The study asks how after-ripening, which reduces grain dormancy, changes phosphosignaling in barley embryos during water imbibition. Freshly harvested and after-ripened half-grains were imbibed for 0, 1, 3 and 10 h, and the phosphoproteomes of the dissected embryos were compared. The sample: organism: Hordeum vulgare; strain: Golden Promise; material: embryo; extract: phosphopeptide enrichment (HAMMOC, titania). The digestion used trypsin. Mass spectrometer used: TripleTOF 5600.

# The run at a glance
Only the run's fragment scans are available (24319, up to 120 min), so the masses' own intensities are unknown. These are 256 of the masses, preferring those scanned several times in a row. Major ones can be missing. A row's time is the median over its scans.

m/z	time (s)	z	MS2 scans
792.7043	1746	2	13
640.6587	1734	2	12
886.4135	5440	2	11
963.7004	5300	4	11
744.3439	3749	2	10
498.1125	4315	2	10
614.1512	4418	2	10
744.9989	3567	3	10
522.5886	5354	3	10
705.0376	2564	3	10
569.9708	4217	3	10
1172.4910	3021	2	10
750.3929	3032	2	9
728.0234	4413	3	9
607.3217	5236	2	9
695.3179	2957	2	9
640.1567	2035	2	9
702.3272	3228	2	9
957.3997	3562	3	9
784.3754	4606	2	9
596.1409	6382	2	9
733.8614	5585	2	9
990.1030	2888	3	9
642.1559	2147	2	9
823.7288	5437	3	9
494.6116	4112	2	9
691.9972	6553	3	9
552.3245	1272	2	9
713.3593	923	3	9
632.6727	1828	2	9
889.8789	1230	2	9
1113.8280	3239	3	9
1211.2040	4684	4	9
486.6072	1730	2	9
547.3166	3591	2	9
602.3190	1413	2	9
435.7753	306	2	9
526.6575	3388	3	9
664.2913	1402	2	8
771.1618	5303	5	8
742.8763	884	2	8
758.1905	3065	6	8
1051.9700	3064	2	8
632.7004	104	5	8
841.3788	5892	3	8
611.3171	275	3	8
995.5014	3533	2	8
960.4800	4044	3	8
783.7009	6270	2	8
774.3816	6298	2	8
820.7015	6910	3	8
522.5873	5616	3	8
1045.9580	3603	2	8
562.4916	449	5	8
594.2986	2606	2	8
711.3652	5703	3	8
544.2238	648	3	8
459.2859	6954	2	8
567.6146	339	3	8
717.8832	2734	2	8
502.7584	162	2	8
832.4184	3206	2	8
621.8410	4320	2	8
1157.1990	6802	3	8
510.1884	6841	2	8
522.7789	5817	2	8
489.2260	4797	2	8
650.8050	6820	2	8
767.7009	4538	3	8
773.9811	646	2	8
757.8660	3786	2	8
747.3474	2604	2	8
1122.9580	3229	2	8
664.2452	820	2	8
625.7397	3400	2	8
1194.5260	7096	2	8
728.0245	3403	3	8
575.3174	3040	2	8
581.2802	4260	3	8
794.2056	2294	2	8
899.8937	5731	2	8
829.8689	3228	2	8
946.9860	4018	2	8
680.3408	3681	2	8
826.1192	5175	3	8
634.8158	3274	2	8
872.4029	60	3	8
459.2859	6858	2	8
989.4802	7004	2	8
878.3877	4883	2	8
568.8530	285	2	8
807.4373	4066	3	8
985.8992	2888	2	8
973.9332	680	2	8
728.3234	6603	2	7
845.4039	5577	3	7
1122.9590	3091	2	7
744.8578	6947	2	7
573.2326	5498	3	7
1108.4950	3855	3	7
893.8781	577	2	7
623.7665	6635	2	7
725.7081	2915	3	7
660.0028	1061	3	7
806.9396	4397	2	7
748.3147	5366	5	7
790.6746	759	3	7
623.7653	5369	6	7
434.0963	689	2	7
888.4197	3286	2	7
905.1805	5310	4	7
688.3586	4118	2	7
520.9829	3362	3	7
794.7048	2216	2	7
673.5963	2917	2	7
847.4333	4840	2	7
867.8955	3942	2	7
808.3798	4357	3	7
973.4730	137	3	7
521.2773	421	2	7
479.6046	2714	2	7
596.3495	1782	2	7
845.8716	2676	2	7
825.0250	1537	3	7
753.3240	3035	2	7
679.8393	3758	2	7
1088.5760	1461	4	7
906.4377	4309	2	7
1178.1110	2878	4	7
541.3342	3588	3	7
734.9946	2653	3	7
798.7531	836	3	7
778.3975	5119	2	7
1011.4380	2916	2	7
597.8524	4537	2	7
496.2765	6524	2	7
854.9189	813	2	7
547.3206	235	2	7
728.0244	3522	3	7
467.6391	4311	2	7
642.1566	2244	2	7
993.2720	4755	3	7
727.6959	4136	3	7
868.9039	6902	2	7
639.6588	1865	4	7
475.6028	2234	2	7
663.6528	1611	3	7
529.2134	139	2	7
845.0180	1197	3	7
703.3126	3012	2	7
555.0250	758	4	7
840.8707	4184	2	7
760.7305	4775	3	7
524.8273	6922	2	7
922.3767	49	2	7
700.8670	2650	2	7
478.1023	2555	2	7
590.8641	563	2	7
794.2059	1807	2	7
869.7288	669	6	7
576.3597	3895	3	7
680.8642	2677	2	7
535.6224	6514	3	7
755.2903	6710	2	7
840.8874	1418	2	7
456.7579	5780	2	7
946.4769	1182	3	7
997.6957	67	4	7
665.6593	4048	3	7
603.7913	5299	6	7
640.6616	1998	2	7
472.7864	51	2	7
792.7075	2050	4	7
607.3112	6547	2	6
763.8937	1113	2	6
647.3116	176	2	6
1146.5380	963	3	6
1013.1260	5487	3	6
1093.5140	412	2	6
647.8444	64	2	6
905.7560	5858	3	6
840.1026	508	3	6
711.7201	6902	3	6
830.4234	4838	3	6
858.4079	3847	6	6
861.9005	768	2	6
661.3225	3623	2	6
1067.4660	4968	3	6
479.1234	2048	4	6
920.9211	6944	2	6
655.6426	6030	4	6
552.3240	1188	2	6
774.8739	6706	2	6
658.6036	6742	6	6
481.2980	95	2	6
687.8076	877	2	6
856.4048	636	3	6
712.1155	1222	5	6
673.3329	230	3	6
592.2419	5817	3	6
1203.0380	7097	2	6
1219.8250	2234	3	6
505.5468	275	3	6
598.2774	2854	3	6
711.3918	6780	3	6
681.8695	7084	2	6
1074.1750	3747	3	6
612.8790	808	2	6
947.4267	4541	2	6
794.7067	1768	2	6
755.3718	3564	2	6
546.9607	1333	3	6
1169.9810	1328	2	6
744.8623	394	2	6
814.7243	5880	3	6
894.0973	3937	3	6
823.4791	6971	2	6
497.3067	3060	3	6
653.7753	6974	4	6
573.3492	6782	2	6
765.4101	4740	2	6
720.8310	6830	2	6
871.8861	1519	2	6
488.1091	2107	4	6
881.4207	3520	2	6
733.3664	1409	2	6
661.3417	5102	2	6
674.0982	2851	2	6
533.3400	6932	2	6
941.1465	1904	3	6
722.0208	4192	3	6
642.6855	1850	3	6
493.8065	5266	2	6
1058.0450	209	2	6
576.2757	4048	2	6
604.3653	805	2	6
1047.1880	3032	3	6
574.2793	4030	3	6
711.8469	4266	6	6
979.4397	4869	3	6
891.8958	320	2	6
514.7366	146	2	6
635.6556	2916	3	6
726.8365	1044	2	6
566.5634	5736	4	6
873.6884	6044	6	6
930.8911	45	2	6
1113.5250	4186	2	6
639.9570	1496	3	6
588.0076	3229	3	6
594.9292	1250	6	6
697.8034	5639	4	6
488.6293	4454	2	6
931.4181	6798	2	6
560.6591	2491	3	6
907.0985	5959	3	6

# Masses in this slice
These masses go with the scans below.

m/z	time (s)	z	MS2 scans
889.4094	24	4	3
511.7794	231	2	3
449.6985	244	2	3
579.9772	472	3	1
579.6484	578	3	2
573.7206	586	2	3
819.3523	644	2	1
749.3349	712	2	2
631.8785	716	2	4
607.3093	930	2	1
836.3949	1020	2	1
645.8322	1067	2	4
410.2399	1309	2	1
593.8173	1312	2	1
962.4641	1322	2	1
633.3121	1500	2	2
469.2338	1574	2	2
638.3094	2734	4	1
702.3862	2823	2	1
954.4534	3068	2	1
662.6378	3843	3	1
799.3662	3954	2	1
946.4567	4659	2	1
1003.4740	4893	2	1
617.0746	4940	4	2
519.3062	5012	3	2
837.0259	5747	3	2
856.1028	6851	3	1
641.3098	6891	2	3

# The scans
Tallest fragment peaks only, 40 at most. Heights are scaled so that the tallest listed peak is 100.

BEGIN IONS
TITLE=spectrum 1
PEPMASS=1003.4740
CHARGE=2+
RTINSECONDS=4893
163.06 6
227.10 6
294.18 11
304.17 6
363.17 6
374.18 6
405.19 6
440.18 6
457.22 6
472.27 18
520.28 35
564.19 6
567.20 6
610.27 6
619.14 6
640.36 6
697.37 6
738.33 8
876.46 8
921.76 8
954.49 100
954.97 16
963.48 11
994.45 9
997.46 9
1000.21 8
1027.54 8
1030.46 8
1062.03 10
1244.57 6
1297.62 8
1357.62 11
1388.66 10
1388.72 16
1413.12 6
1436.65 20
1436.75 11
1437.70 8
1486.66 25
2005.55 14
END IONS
Interpretation: RFVS[Phospho]PAGYATNIEPEFK
Estimated confidence: confident, 99%
Fragment matches:
227.10: internal EP
294.18: y2
363.17: internal AGYA
472.27: b4-H3PO4
520.28: y4
640.36: b6-H3PO4
697.37: b7-H3PO4
738.33: b6
876.46: y7
954.49: prec-H3PO4(2+)
1244.57: b11
1357.62: b12
1388.72: b13-H3PO4
1486.66: b13

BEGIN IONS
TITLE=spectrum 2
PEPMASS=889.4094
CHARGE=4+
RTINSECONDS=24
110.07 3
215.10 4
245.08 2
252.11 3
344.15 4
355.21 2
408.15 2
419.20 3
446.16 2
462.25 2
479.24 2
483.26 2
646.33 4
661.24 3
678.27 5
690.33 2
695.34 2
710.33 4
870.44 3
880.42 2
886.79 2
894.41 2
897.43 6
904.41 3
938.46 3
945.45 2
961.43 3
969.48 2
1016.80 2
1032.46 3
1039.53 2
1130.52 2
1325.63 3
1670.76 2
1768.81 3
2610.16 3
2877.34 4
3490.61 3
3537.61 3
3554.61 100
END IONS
Interpretation: VDEYGNPVAGHGVGTGM[Oxidation]GTHGGVGTGAAAGGHYQPM[Oxidation]R
Estimated confidence: fairly confident, 90%
Fragment matches:
110.07: imm(H)
215.10: b2
344.15: b3
355.21: y3-CH4SO
419.20: y3
646.33: y5-CH4SO
661.24: b6-NH3
678.27: b6
710.33: y5
894.41: y29(3+)
897.43: y8-CH4SO
904.41: y7
945.45: b9
961.43: y8
1016.80: y33(3+)
1032.46: y9
1130.52: y24(2+)
1325.63: y14-CH4SO
1670.76: y35(2+)
2610.16: y28
2877.34: y31
3554.61: prec

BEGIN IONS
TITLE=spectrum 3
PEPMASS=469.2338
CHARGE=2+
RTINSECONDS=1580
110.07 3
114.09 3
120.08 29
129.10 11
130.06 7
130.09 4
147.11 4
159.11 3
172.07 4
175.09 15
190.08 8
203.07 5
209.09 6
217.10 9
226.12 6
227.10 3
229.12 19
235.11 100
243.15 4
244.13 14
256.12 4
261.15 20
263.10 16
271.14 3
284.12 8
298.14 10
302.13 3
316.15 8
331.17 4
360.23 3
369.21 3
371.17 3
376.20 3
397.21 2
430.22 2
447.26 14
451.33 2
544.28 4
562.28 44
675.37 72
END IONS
Interpretation: DFLDSVNK
Estimated confidence: confident, 99%
Fragment matches:
120.08: imm(F)
129.10: y1-H2O
130.09: y1-NH3
147.11: y1
203.07: internal DS
229.12: internal LD
235.11: a2
243.15: y2-H2O
244.13: y2-NH3
261.15: y2
263.10: b2
284.12: internal DSV-H2O
302.13: internal DSV
360.23: y3
430.22: y4-NH3
447.26: y4
544.28: y5-H2O
562.28: y5
675.37: y6

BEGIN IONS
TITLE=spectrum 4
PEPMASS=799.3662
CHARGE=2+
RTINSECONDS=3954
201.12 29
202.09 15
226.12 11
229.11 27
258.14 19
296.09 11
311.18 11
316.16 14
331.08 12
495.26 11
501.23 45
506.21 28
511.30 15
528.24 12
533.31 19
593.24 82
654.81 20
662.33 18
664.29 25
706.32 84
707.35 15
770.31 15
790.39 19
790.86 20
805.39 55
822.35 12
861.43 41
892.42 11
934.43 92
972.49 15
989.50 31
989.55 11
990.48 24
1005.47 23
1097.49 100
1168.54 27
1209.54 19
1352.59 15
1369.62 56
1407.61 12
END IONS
Interpretation: DISNAYEVLSDDEK
Estimated confidence: confident, 99%
Fragment matches:
201.12: a2
229.11: b2
316.16: b3
501.23: b5
506.21: y4
593.24: y5
664.29: b6
706.32: y6
790.86: prec-NH3(2+)
805.39: y7
892.42: b8
934.43: y8
1005.47: b9
1097.49: y9
1168.54: y10
1352.59: y12-NH3
1369.62: y12

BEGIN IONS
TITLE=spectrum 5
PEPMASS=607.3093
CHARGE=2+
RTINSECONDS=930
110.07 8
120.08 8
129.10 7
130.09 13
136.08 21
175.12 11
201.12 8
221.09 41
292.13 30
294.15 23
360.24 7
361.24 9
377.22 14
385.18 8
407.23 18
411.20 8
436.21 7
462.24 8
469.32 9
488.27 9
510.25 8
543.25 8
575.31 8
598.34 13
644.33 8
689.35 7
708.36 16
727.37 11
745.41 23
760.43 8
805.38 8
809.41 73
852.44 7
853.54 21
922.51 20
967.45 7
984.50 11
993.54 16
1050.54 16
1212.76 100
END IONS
Interpretation: YGAITDSVIM[Oxidation]K
Estimated confidence: confident, 99%
Fragment matches:
129.10: y1-H2O
130.09: y1-NH3
136.08: imm(Y)
221.09: b2
292.13: b3
294.15: y2
407.23: y3
488.27: y9-H2O(2+)
708.36: y6
745.41: y7-CH4SO
809.41: y7
922.51: y8
993.54: y9
1050.54: y10

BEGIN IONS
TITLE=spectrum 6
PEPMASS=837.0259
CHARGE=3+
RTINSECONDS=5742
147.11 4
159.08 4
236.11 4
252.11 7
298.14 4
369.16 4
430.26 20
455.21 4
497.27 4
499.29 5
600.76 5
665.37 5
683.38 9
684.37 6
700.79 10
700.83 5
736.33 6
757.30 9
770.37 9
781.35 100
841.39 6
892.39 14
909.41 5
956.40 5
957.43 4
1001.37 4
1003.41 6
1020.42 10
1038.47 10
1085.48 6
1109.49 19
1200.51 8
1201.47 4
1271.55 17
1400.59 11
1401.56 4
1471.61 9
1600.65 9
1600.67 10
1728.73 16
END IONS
Interpretation: KAPEASADADEDAEAEQPSS[Phospho]PSVK
Estimated confidence: fairly confident, 95%
Fragment matches:
147.11: y1
159.08: internal AS
298.14: internal APE
430.26: y4
455.21: y8(2+)
497.27: b5
499.29: y5-H3PO4
600.76: b12(2+)
683.38: y7-H3PO4
700.79: b14(2+)
736.33: b15(2+)
770.37: b8
781.35: y7
892.39: y8-NH3
909.41: y8
1020.42: y9-H2O
1038.47: y9
1085.48: b11
1109.49: y10
1200.51: b12
1271.55: b13
1400.59: b14
1471.61: b15
1600.65: b16
1728.73: b17

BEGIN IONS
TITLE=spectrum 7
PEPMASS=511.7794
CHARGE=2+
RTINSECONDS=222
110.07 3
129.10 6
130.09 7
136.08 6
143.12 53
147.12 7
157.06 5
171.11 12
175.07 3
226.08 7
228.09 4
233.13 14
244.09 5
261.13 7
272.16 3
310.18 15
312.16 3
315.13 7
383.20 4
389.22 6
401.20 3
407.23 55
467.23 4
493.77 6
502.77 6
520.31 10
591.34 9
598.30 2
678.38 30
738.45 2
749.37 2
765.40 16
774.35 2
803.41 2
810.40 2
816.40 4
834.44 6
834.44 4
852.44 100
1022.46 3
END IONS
Interpretation: GISSSAIPYK
Estimated confidence: tentative, 50%
Also possible: GISSSALPYK - tentative, 50%
Fragment matches (top candidate):
129.10: y1-H2O
136.08: imm(Y)
143.12: a2
157.06: internal SS-H2O
171.11: b2
175.07: internal SS
310.18: y2
389.22: y3-H2O
407.23: y3
502.77: prec-H2O(2+)
520.31: y4
591.34: y5
678.38: y6
765.40: y7
834.44: y8-H2O
852.44: y8

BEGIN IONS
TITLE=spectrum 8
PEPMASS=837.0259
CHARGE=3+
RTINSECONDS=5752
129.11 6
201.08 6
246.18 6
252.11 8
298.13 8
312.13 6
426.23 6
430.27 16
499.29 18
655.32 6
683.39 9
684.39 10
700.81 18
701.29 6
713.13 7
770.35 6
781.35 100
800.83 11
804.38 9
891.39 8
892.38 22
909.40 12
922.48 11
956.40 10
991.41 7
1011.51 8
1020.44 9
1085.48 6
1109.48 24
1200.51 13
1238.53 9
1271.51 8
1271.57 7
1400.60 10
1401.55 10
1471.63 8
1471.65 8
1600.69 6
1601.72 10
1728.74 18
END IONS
Same precursor as scan 6 and at about the same time. The peaks in common include that scan's b12, b14, b15, b17, y4, y7, y8 and y10.
Interpretation: KAPEASADADEDAEAEQPSS[Phospho]PSVK
Estimated confidence: fairly confident, 90%
Fragment matches:
246.18: y2
426.23: b4
430.27: y4
499.29: y5-H3PO4
683.39: y7-H3PO4
781.35: y7
800.83: b16(2+)
804.38: prec-H3PO4(3+)
891.39: y8-H2O
892.38: y8-NH3
909.40: y8
991.41: b20-H3PO4(2+)
1011.51: y10-H3PO4
1020.44: y9-H2O
1085.48: b11
1109.48: y10
1200.51: b12
1238.53: y11
1400.60: b14
1471.63: b15
1600.69: b16
1728.74: b17

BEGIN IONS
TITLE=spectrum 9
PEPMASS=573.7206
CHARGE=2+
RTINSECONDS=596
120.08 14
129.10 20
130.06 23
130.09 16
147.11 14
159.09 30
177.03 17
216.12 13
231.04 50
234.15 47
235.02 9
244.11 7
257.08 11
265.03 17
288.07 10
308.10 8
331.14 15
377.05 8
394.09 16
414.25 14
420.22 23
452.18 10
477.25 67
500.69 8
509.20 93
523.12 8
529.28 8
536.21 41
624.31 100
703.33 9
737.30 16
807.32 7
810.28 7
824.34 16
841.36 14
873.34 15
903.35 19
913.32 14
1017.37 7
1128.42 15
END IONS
Interpretation: NC[Glutathione]FGWSK
Estimated confidence: fairly confident, 90%
Fragment matches:
120.08: imm(F)
129.10: y1-H2O
130.09: y1-NH3
147.11: y1
159.09: imm(W)
234.15: y2
331.14: internal GWS
420.22: y3
477.25: y4
523.12: b2
624.31: y5

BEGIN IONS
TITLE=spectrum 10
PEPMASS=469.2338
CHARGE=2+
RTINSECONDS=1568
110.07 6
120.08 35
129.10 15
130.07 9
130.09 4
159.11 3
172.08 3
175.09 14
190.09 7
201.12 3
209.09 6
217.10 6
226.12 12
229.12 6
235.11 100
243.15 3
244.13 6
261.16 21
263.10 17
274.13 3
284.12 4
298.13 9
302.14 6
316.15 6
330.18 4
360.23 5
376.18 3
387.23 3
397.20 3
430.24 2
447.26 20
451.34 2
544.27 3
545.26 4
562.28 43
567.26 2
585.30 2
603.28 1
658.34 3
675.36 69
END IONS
The same precursor as scan 3 and at about the same time. The peaks in common include that scan's b2, y2, y3, y4, y5 and y6.
Interpretation: DFLDSVNK
Estimated confidence: confident, 99%
Fragment matches:
120.08: imm(F)
129.10: y1-H2O
130.09: y1-NH3
229.12: internal LD
235.11: a2
244.13: y2-NH3
261.16: y2
263.10: b2
316.15: internal LDS
360.23: y3
376.18: b3
447.26: y4
544.27: y5-H2O
545.26: y5-NH3
562.28: y5
658.34: y6-NH3
675.36: y6

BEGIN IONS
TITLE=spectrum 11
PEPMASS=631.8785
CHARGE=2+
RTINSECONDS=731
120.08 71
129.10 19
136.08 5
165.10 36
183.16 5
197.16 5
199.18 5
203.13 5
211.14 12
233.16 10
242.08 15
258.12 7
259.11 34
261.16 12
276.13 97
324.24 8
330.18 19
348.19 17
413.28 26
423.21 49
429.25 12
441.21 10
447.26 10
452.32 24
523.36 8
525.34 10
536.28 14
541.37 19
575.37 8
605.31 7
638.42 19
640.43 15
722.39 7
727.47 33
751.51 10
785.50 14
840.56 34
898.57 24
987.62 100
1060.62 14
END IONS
Interpretation: FQFLSVKPLLA
Estimated confidence: confident, 99%
Fragment matches:
120.08: imm(F)
211.14: internal PL
258.12: b2-H2O
259.11: b2-NH3
261.16: internal FL
276.13: b2
330.18: internal FLS-H2O
348.19: internal FLS
413.28: y4
423.21: b3
447.26: internal FLSV
452.32: internal KPLL
536.28: b4
541.37: y5
605.31: b5-H2O
640.43: y6
722.39: b6
727.47: y7
840.56: y8
987.62: y9
1060.62: b9

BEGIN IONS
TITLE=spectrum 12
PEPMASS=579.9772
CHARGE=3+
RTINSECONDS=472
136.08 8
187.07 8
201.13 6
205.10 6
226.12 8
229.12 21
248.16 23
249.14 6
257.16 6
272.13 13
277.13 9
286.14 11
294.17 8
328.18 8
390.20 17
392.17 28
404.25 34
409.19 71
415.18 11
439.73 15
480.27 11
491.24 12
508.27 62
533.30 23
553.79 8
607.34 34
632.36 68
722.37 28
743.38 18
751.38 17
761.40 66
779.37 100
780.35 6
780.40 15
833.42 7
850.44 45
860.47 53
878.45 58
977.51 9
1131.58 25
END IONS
Interpretation: RHDVVN[Deamidated]GVVEVEGVTK
Estimated confidence: confident, 99%
Fragment matches:
187.07: internal EG
205.10: b3(2+)
229.12: internal VE
248.16: y2
272.13: internal VN[Deamidated]G
294.17: b2
390.20: b7(2+)
392.17: b3-NH3
404.25: y4
409.19: b3
415.18: internal EVEG
439.73: b8(2+)
480.27: y9(2+)
491.24: b4-NH3
508.27: b4
533.30: y5
553.79: b10(2+)
607.34: b5
632.36: y6
722.37: b6
743.38: y7-H2O
751.38: a7
761.40: y7
779.37: b7
860.47: y8
878.45: b8
977.51: b9
1131.58: y11

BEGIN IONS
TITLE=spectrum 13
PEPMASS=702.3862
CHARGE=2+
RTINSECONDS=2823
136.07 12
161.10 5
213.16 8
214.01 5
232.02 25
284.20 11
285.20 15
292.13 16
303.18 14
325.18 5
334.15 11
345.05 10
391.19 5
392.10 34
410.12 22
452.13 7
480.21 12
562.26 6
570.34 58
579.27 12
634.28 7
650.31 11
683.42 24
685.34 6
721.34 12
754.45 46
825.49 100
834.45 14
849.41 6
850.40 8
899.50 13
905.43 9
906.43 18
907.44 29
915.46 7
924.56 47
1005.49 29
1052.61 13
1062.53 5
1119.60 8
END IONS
Interpretation: STYQVAALPLNAR
Estimated confidence: confident, 99%
Fragment matches:
136.07: imm(Y)
325.18: internal PLN
480.21: b4
562.26: b5-NH3
570.34: y5
579.27: b5
650.31: b6
683.42: y6
721.34: b7
754.45: y7
825.49: y8
834.45: b8
924.56: y9
1052.61: y10

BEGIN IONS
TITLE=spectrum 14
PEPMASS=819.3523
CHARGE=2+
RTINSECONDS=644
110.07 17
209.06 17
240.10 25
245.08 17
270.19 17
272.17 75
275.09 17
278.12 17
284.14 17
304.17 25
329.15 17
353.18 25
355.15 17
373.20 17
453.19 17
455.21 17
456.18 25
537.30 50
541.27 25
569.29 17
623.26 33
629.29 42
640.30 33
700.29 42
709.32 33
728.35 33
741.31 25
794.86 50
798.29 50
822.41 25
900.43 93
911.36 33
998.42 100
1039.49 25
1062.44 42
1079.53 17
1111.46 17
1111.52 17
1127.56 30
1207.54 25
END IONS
Interpretation: APDENISLGC[Carbamidomethyl]QT[Phospho]PR
Estimated confidence: fairly confident, 90%
Fragment matches:
272.17: y2
453.19: y3
456.18: internal PDEN
623.26: b6-NH3
640.30: b6
709.32: b7-H2O
798.29: y6
822.41: b8-H2O
900.43: y8-H3PO4
998.42: y8
1111.52: y9
1127.56: y10-H3PO4
1207.54: y10-H2O

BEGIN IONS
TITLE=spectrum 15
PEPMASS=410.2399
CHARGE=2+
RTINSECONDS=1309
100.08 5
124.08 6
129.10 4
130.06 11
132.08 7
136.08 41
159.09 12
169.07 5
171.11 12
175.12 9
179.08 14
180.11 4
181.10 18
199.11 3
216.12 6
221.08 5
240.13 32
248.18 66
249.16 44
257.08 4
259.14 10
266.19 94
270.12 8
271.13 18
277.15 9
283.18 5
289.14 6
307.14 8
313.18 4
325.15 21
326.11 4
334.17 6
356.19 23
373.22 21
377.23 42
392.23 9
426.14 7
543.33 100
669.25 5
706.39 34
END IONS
Interpretation: LYGLPTR
Estimated confidence: confident, 98%
Fragment matches:
136.08: imm(Y)
175.12: y1
249.16: a2
259.14: b2-H2O
277.15: b2
334.17: b3
356.19: y3-NH3
373.22: y3
543.33: y5
706.39: y6

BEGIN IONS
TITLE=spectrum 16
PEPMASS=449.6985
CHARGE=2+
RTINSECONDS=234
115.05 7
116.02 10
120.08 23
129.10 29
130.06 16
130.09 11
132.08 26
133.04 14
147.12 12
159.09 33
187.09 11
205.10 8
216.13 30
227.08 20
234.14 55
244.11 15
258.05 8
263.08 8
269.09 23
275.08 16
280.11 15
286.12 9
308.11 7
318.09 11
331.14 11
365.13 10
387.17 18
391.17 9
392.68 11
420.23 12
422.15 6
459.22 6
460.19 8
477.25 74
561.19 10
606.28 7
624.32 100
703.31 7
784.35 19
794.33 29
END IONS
Relative to scan 9, the neutral mass is about 248.04 Da lighter. The peaks in common include scan 9's y2, y3, y4 and y5. Shifted by that mass: that scan's b2 to 275.08.
Interpretation: NC[Carbamidomethyl]FGWSK
Estimated confidence: confident, 99%
Fragment matches:
120.08: imm(F)
129.10: y1-H2O
130.09: y1-NH3
159.09: imm(W)
205.10: internal FG
234.14: y2
244.11: internal GW
258.05: b2-NH3
275.08: b2
331.14: internal GWS
365.13: internal C[Carbamidomethyl]FG
392.68: y6(2+)
420.23: y3
422.15: b3
477.25: y4
624.32: y5
784.35: y6

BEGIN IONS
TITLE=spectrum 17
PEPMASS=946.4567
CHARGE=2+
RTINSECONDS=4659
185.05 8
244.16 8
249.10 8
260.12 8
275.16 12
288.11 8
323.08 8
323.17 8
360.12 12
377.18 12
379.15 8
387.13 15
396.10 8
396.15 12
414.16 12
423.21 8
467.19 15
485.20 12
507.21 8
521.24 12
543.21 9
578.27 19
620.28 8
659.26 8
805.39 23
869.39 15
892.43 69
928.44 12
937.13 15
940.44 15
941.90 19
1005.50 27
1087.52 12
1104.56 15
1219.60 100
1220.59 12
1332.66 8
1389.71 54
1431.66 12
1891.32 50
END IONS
Interpretation: ENSTAGIDVISGGLGDMQK
Estimated confidence: confident, 99%
Fragment matches:
414.16: b4-H2O
485.20: b5-H2O
521.24: y4
543.21: b6-NH3
578.27: y5
805.39: y8
869.39: b9-H2O
892.43: y9
1005.50: y10
1087.52: b11
1104.56: y11
1219.60: y12
1332.66: y13
1389.71: y14

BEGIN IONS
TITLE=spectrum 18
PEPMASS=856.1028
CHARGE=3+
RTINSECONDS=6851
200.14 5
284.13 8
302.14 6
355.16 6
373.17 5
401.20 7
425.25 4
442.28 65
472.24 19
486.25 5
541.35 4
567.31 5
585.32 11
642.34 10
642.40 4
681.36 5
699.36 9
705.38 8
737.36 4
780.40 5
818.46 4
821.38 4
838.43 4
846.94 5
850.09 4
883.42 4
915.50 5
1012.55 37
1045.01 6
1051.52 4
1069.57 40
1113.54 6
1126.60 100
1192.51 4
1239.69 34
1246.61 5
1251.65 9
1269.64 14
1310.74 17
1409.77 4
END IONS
Interpretation: NIIHGSDGPETAKDEIALWFQPK
Estimated confidence: fairly confident, 90%
Fragment matches:
200.14: a2
705.38: y5
737.36: b7
780.40: y21(3+)
818.46: y6
838.43: y14(2+)
850.09: prec-H2O(3+)
1045.01: y19(2+)
1113.54: y20(2+)
Probable co-eluting peptide: DSVVALGGPSWTVPLGR, 2+, precursor 855.96. Ions: y4 442.28, b5 472.24, b6 585.32, b7 642.34, b8 699.36, y8 915.50, y9 1012.55, y10 1069.57, y11 1126.60, y12 1239.69, b13 1269.64

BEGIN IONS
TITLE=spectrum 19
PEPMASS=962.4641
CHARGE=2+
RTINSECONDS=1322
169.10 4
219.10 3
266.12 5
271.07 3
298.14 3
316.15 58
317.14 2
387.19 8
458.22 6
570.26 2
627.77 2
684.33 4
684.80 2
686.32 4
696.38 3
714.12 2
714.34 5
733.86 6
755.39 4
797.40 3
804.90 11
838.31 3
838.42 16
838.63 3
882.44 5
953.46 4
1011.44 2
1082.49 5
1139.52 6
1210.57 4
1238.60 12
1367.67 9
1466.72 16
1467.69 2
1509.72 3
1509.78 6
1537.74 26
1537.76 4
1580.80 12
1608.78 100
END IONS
Interpretation: LERPAEADEAGVEVAAPAE
Estimated confidence: confident, 98%
Fragment matches:
169.10: internal PA
219.10: y2
298.14: y3-H2O
316.15: y3
387.19: y4
458.22: y5
570.26: b11(2+)
684.33: b13(2+)
733.86: b14(2+)
804.90: b16(2+)
882.44: b8
953.46: prec-H2O(2+)
1082.49: b10
1139.52: b11
1210.57: y13-H2O
1238.60: b12
1367.67: b13
1466.72: b14
1537.76: b15
1580.80: a16
1608.78: b16

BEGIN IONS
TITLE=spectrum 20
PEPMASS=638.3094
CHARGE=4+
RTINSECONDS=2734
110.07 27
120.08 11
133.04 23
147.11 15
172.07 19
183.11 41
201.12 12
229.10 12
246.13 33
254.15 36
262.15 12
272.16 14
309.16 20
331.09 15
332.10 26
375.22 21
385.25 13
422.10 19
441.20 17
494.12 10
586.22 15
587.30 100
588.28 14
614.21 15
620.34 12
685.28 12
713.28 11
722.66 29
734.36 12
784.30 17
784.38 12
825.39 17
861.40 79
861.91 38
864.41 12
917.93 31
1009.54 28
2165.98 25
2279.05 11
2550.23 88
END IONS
Interpretation: LSALGNC[Carbamidomethyl]ISC[Carbamidomethyl]NDHVALTHPDLDK
Estimated confidence: fairly confident, 90%
Fragment matches:
110.07: imm(H)
133.04: imm(C(cam))
147.11: y1
183.11: b2-H2O
201.12: b2
254.15: b3-H2O
272.16: b3
375.22: y3
385.25: b4
441.20: internal PDLD
587.30: y5
588.28: y21(4+)
722.66: y19(3+)
861.40: y15(2+)
917.93: y16(2+)
1009.54: y9
2165.98: y19
2279.05: y20

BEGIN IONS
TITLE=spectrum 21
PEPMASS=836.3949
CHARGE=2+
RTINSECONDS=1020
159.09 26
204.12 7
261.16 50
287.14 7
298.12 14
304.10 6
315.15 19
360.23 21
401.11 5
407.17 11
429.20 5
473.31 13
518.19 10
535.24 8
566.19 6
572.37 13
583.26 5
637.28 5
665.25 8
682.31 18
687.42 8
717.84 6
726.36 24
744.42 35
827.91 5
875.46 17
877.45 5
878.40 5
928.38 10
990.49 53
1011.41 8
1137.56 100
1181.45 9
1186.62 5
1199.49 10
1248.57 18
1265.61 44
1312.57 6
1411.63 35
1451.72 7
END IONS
Interpretation: GYWQFDMGDVLVGGK
Estimated confidence: confident, 99%
Fragment matches:
159.09: imm(W)
261.16: y3
304.10: internal DMG
315.15: internal WQ
360.23: y4
407.17: b3
473.31: y5
535.24: b4
572.37: y6
682.31: b5
717.84: y13-NH3(2+)
726.36: y13(2+)
744.42: y8
875.46: y9
928.38: b7
990.49: y10
1137.56: y11
1181.45: b10-H2O
1199.49: b10
1248.57: y12-NH3
1265.61: y12
1312.57: b11
1411.63: b12
1451.72: y13

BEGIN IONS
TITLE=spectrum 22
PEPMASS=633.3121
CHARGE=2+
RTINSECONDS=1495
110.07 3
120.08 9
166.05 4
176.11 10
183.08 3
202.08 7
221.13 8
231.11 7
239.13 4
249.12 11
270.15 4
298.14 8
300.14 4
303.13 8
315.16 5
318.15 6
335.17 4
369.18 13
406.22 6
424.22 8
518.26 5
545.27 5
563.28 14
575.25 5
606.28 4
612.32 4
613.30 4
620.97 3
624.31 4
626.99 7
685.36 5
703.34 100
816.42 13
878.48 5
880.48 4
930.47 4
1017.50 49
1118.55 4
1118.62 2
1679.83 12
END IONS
Interpretation: FTSNLPAEAMGK
Estimated confidence: confident, 99%
Fragment matches:
120.08: imm(F)
202.08: internal SN
221.13: a2
249.12: b2
298.14: internal PAE
303.13: internal TSN
315.16: internal SNL
318.15: b3-H2O
335.17: y3
369.18: internal PAEA
406.22: y4
545.27: b5-H2O
563.28: b5
606.28: y6
624.31: prec-H2O(2+)
703.34: y7
816.42: y8
930.47: y9
1017.50: y10
1118.55: y11

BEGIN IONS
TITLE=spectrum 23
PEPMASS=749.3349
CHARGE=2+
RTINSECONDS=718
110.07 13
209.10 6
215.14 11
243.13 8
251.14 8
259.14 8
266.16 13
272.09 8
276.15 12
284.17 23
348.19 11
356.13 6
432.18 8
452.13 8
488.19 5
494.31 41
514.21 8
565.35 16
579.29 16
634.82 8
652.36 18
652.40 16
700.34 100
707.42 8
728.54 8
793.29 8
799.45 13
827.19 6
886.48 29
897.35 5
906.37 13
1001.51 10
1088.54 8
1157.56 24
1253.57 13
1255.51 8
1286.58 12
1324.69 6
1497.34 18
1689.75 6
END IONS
Interpretation: LES[Phospho]SDSFSAPLHK
Estimated confidence: fairly confident, 90%
Also possible: LESS[Phospho]DSFSAPLHK - doubtful, 10%
Fragment matches (top candidate):
110.07: imm(H)
215.14: a2
266.16: y2-H2O
284.17: y2
494.31: y4
514.21: b5-H3PO4
565.35: y5
579.29: y11-H3PO4(2+)
700.34: prec-H3PO4(2+)
799.45: y7
886.48: y8
906.37: b9-H3PO4
1001.51: y9
1088.54: y10
1157.56: y11-H3PO4
1253.57: b12-H3PO4
1255.51: y11
1286.58: y12-H3PO4

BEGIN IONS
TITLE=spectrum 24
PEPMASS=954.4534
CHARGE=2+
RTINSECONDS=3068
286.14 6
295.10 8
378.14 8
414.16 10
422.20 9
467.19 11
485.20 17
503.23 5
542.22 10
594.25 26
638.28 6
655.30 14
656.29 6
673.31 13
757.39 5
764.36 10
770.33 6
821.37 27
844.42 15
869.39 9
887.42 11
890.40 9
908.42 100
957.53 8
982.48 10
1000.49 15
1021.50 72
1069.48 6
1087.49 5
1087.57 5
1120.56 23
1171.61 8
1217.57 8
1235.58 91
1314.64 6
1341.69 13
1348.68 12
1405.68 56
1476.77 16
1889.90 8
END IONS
Compared with scan 17, this peptide measures about 15.99 Da heavier. Moved by the same mass: that scan's y5 to 594.25, y8 to 821.37, y9 to 908.42, y10 to 1021.50, y11 to 1120.56.
Interpretation: ENSTAGIDVISGGLGDM[Oxidation]QK
Estimated confidence: confident, 99%
Fragment matches:
286.14: internal GID
414.16: b4-H2O
485.20: b5-H2O
542.22: b6-H2O
594.25: y5
655.30: b7-H2O
656.29: b7-NH3
673.31: b7
764.36: y7
770.33: b8-H2O
821.37: y8
869.39: b9-H2O
887.42: b9
890.40: y9-H2O
908.42: y9
982.48: b10-H2O
1000.49: b10
1021.50: y10
1120.56: y11
1217.57: y12-H2O
1235.58: y12
1314.64: b14
1341.69: y14-CH4SO
1348.68: y13
1405.68: y14

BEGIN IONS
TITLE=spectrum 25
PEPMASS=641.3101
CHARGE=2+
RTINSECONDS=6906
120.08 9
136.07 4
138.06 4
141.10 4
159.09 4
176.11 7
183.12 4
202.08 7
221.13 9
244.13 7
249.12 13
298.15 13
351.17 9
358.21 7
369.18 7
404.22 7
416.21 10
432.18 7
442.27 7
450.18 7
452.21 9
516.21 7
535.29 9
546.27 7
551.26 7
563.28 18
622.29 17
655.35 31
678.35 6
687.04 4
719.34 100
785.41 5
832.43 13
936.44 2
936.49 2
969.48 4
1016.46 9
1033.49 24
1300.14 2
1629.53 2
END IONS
Against scan 22, the neutral mass is about 16.00 Da heavier. Recurring here: scan 22's b2 and b5. Moved by the same mass: scan 22's y3 to 351.17, y6 to 622.29, y7 to 719.34, y8 to 832.43, y10 to 1033.49.
Interpretation: FTSNLPAEAM[Oxidation]GK
Estimated confidence: confident, 99%
Fragment matches:
202.08: internal SN
221.13: a2
249.12: b2
351.17: y3
358.21: y4-CH4SO
369.18: internal PAEA
416.21: internal TSNL
432.18: b4-H2O
516.21: internal PAEAM[Oxidation]
546.27: b5-NH3
551.26: y5
563.28: b5
622.29: y6
719.34: y7
832.43: y8
1016.46: y10-NH3
1033.49: y10

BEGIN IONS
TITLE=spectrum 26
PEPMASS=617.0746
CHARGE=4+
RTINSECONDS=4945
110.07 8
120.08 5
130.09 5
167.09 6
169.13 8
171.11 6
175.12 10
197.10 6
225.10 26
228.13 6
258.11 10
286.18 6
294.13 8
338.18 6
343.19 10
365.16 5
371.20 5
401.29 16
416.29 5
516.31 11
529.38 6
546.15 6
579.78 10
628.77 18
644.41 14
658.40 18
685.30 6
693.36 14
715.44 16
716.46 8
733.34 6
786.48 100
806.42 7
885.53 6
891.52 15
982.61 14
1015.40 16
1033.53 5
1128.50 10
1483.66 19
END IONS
Interpretation: SHS[Phospho]ATGSLHGIQLNPVAADILRK
Estimated confidence: leaning, 70%
Also possible: SHSATGS[Phospho]LHGIQLNPVAADILRK - doubtful, 20%; SHSAT[Phospho]GSLHGIQLNPVAADILRK - doubtful, 10%
Fragment matches (top candidate):
110.07: imm(H)
130.09: y1-NH3
197.10: a2
225.10: b2
228.13: internal LN
338.18: internal SLH
365.16: b4-H3PO4
416.29: y3
529.38: y4
579.78: b12-H3PO4(2+)
628.77: b12(2+)
644.41: y5
685.30: b13(2+)
693.36: b14-H3PO4(2+)
715.44: y6
733.34: b14-H2O(2+)
786.48: y7
982.61: y9
1015.40: b10
1128.50: b11
1483.66: b14

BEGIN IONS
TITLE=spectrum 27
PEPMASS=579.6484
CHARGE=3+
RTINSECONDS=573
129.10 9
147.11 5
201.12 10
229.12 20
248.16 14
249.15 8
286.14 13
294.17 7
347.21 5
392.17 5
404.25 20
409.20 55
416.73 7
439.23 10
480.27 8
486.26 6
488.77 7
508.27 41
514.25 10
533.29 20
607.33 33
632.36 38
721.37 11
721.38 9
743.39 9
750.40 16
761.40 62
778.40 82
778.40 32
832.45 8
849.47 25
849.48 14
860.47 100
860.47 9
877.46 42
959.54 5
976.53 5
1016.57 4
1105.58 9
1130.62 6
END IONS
Against scan 12, this peptide measures about 0.99 Da lighter. Recurring here: that scan's b5, y2, y4, y5, y6, y7, y8 and y9(2+). Shifted by that mass, divided by the ion's charge: scan 12's b6 to 721.37, b7 to 778.40, b8 to 877.46, b8(2+) to 439.23, b9 to 976.53.
Interpretation: RHDVVNGVVEVEGVTK
Estimated confidence: confident, 99%
Fragment matches:
147.11: y1
201.12: internal VT
229.12: internal VE
248.16: y2
286.14: internal VEG
294.17: b2
392.17: b3-NH3
404.25: y4
409.20: b3
439.23: b8(2+)
480.27: y9(2+)
488.77: b9(2+)
508.27: b4
533.29: y5
607.33: b5
632.36: y6
721.37: b6
743.39: y7-H2O
750.40: a7
761.40: y7
778.40: b7
849.47: a8
860.47: y8
877.46: b8
959.54: y9
976.53: b9
1016.57: y10
1105.58: b10
1130.62: y11

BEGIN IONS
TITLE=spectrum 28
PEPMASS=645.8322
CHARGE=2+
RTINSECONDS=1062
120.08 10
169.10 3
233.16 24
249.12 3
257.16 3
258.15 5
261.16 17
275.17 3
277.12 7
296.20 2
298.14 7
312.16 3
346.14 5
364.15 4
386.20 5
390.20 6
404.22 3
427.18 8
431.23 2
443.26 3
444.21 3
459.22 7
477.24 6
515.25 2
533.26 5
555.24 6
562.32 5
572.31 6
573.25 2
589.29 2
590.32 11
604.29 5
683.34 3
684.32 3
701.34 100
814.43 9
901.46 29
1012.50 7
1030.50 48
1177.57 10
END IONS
Interpretation: IFESLPAEEQK
Estimated confidence: confident, 99%
Fragment matches:
120.08: imm(F)
169.10: internal PA
233.16: a2
249.12: internal FE-CO
257.16: y2-H2O
258.15: y2-NH3
261.16: b2
275.17: y2
277.12: internal FE
298.14: internal PAE
346.14: internal FES-H2O
364.15: internal FES
386.20: y3-H2O
390.20: b3
404.22: y3
427.18: internal PAEE
459.22: b4-H2O
477.24: b4
515.25: y4-H2O
533.26: y4
555.24: internal PAEEQ
562.32: a5
572.31: b5-H2O
589.29: y10(2+)
590.32: b5
604.29: y5
683.34: y6-H2O
684.32: y6-NH3
701.34: y6
814.43: y7
901.46: y8
1012.50: y9-H2O
1030.50: y9
1177.57: y10

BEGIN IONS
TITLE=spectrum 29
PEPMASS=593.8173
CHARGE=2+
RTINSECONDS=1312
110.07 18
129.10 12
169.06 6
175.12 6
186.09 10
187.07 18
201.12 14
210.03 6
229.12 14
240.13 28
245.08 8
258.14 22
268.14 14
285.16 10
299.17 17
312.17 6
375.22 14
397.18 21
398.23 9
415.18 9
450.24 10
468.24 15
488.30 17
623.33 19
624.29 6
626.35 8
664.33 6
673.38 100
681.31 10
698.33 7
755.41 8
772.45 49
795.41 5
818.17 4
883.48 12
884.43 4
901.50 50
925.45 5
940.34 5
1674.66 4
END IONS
Interpretation: EGVEVGQLVEK
Estimated confidence: confident, 99%
Fragment matches:
129.10: y1-H2O
169.06: b2-H2O
186.09: internal GQ
187.07: b2
201.12: internal VE-CO
229.12: internal VE
258.14: a3
375.22: y3
397.18: b4-H2O
415.18: b4
488.30: y4
673.38: y6
681.31: b7-H2O
772.45: y7
883.48: y8-H2O
901.50: y8

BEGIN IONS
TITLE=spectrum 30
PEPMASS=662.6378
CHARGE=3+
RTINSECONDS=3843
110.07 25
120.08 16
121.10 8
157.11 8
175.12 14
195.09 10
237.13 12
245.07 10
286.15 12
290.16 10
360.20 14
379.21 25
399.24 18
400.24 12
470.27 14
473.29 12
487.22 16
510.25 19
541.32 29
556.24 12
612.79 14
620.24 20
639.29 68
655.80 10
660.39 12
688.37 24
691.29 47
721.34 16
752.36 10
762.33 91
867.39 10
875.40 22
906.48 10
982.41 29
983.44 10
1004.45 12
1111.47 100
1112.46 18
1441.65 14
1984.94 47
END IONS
Interpretation: HGLAMEIDDEIAADENDK
Estimated confidence: fairly confident, 90%
Fragment matches:
110.07: imm(H)
195.09: b2
245.07: internal DE
290.16: b3-H2O
379.21: b4
487.22: y4-H2O
510.25: b5
556.24: b10(2+)
612.79: b11(2+)
620.24: y5
639.29: b6
691.29: y6
752.36: b7
762.33: y7
867.39: b8
875.40: y8
1004.45: y9
1111.47: b10

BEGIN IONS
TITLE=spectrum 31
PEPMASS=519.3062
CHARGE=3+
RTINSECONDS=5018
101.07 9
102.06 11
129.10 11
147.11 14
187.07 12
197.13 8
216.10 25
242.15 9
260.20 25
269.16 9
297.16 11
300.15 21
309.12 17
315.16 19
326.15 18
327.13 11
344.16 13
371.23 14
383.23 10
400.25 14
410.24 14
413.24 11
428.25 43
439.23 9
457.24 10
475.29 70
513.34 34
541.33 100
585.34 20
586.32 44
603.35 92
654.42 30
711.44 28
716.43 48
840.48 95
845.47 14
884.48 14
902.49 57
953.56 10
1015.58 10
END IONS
Interpretation: KADLILGEIQSQIK
Estimated confidence: confident, 99%
Fragment matches:
101.07: imm(Q)
102.06: imm(E)
129.10: y1-H2O
147.11: y1
187.07: internal AD
216.10: internal QS
242.15: internal IQ
260.20: y2
297.16: b3-H2O
315.16: b3
326.15: internal QSQ-H2O
344.16: internal QSQ
371.23: y3-NH3
400.25: a4
410.24: b4-H2O
413.24: internal ADLI
428.25: b4
457.24: internal IQSQ
475.29: y4
513.34: a5
541.33: b5
585.34: y5-H2O
586.32: y5-NH3
603.35: y5
654.42: b6
711.44: b7
716.43: y6
840.48: b8
845.47: y7
884.48: y8-H2O
902.49: y8
953.56: b9
1015.58: y9

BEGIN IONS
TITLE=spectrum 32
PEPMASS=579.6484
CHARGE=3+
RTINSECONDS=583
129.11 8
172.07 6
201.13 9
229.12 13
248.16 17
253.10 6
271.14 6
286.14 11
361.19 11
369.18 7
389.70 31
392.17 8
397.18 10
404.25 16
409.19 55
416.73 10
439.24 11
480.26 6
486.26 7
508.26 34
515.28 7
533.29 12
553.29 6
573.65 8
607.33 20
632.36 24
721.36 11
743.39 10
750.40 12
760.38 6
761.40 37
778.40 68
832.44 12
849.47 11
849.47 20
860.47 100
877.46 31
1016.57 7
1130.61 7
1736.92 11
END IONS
The same precursor as scan 27 and at about the same time. Recurring here: that scan's y2, y4, y5, y6, y7, y8, y10 and y11.
Interpretation: RHDVVNGVVEVEGVTK
Estimated confidence: confident, 99%
Fragment matches:
172.07: internal NG
229.12: internal VE
248.16: y2
253.10: internal HD
271.14: internal VNG
361.19: b6(2+)
389.70: b7(2+)
392.17: b3-NH3
404.25: y4
409.19: b3
439.24: b8(2+)
480.26: b9-NH3(2+)
508.26: b4
515.28: y5-H2O
533.29: y5
553.29: b10(2+)
573.65: prec-H2O(3+)
607.33: b5
632.36: y6
721.36: b6
743.39: y7-H2O
750.40: a7
760.38: b7-H2O
761.40: y7
778.40: b7
849.47: a8
860.47: y8
877.46: b8
1016.57: y10
1130.61: y11
1736.92: prec

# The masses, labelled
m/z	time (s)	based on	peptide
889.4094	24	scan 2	VDEYGNPVAGHGVGTGM[Oxidation]GTHGGVGTGAAAGGHYQPM[Oxidation]R
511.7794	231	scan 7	GISSSAIPYK (I or L uncertain)
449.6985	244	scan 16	NC[Carbamidomethyl]FGWSK
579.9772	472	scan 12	RHDVVN[Deamidated]GVVEVEGVTK
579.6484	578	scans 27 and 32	RHDVVNGVVEVEGVTK
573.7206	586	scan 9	NC[Glutathione]FGWSK
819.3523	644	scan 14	APDENISLGC[Carbamidomethyl]QT[Phospho]PR
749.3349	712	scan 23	LES[Phospho]SDSFSAPLHK (site uncertain)
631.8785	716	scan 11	FQFLSVKPLLA
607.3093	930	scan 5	YGAITDSVIM[Oxidation]K
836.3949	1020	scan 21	GYWQFDMGDVLVGGK
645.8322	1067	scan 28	IFESLPAEEQK
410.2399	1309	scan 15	LYGLPTR
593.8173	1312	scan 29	EGVEVGQLVEK
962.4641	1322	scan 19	LERPAEADEAGVEVAAPAE
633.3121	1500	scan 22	FTSNLPAEAMGK
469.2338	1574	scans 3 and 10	DFLDSVNK
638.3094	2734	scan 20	LSALGNC[Carbamidomethyl]ISC[Carbamidomethyl]NDHVALTHPDLDK
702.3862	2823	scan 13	STYQVAALPLNAR
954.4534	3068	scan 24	ENSTAGIDVISGGLGDM[Oxidation]QK
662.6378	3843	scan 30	HGLAMEIDDEIAADENDK
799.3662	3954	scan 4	DISNAYEVLSDDEK
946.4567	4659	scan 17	ENSTAGIDVISGGLGDMQK
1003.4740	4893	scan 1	RFVS[Phospho]PAGYATNIEPEFK
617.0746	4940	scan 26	SHS[Phospho]ATGSLHGIQLNPVAADILRK (site uncertain)
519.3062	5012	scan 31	KADLILGEIQSQIK
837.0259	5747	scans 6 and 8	KAPEASADADEDAEAEQPSS[Phospho]PSVK
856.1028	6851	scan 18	NIIHGSDGPETAKDEIALWFQPK
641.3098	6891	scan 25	FTSNLPAEAM[Oxidation]GK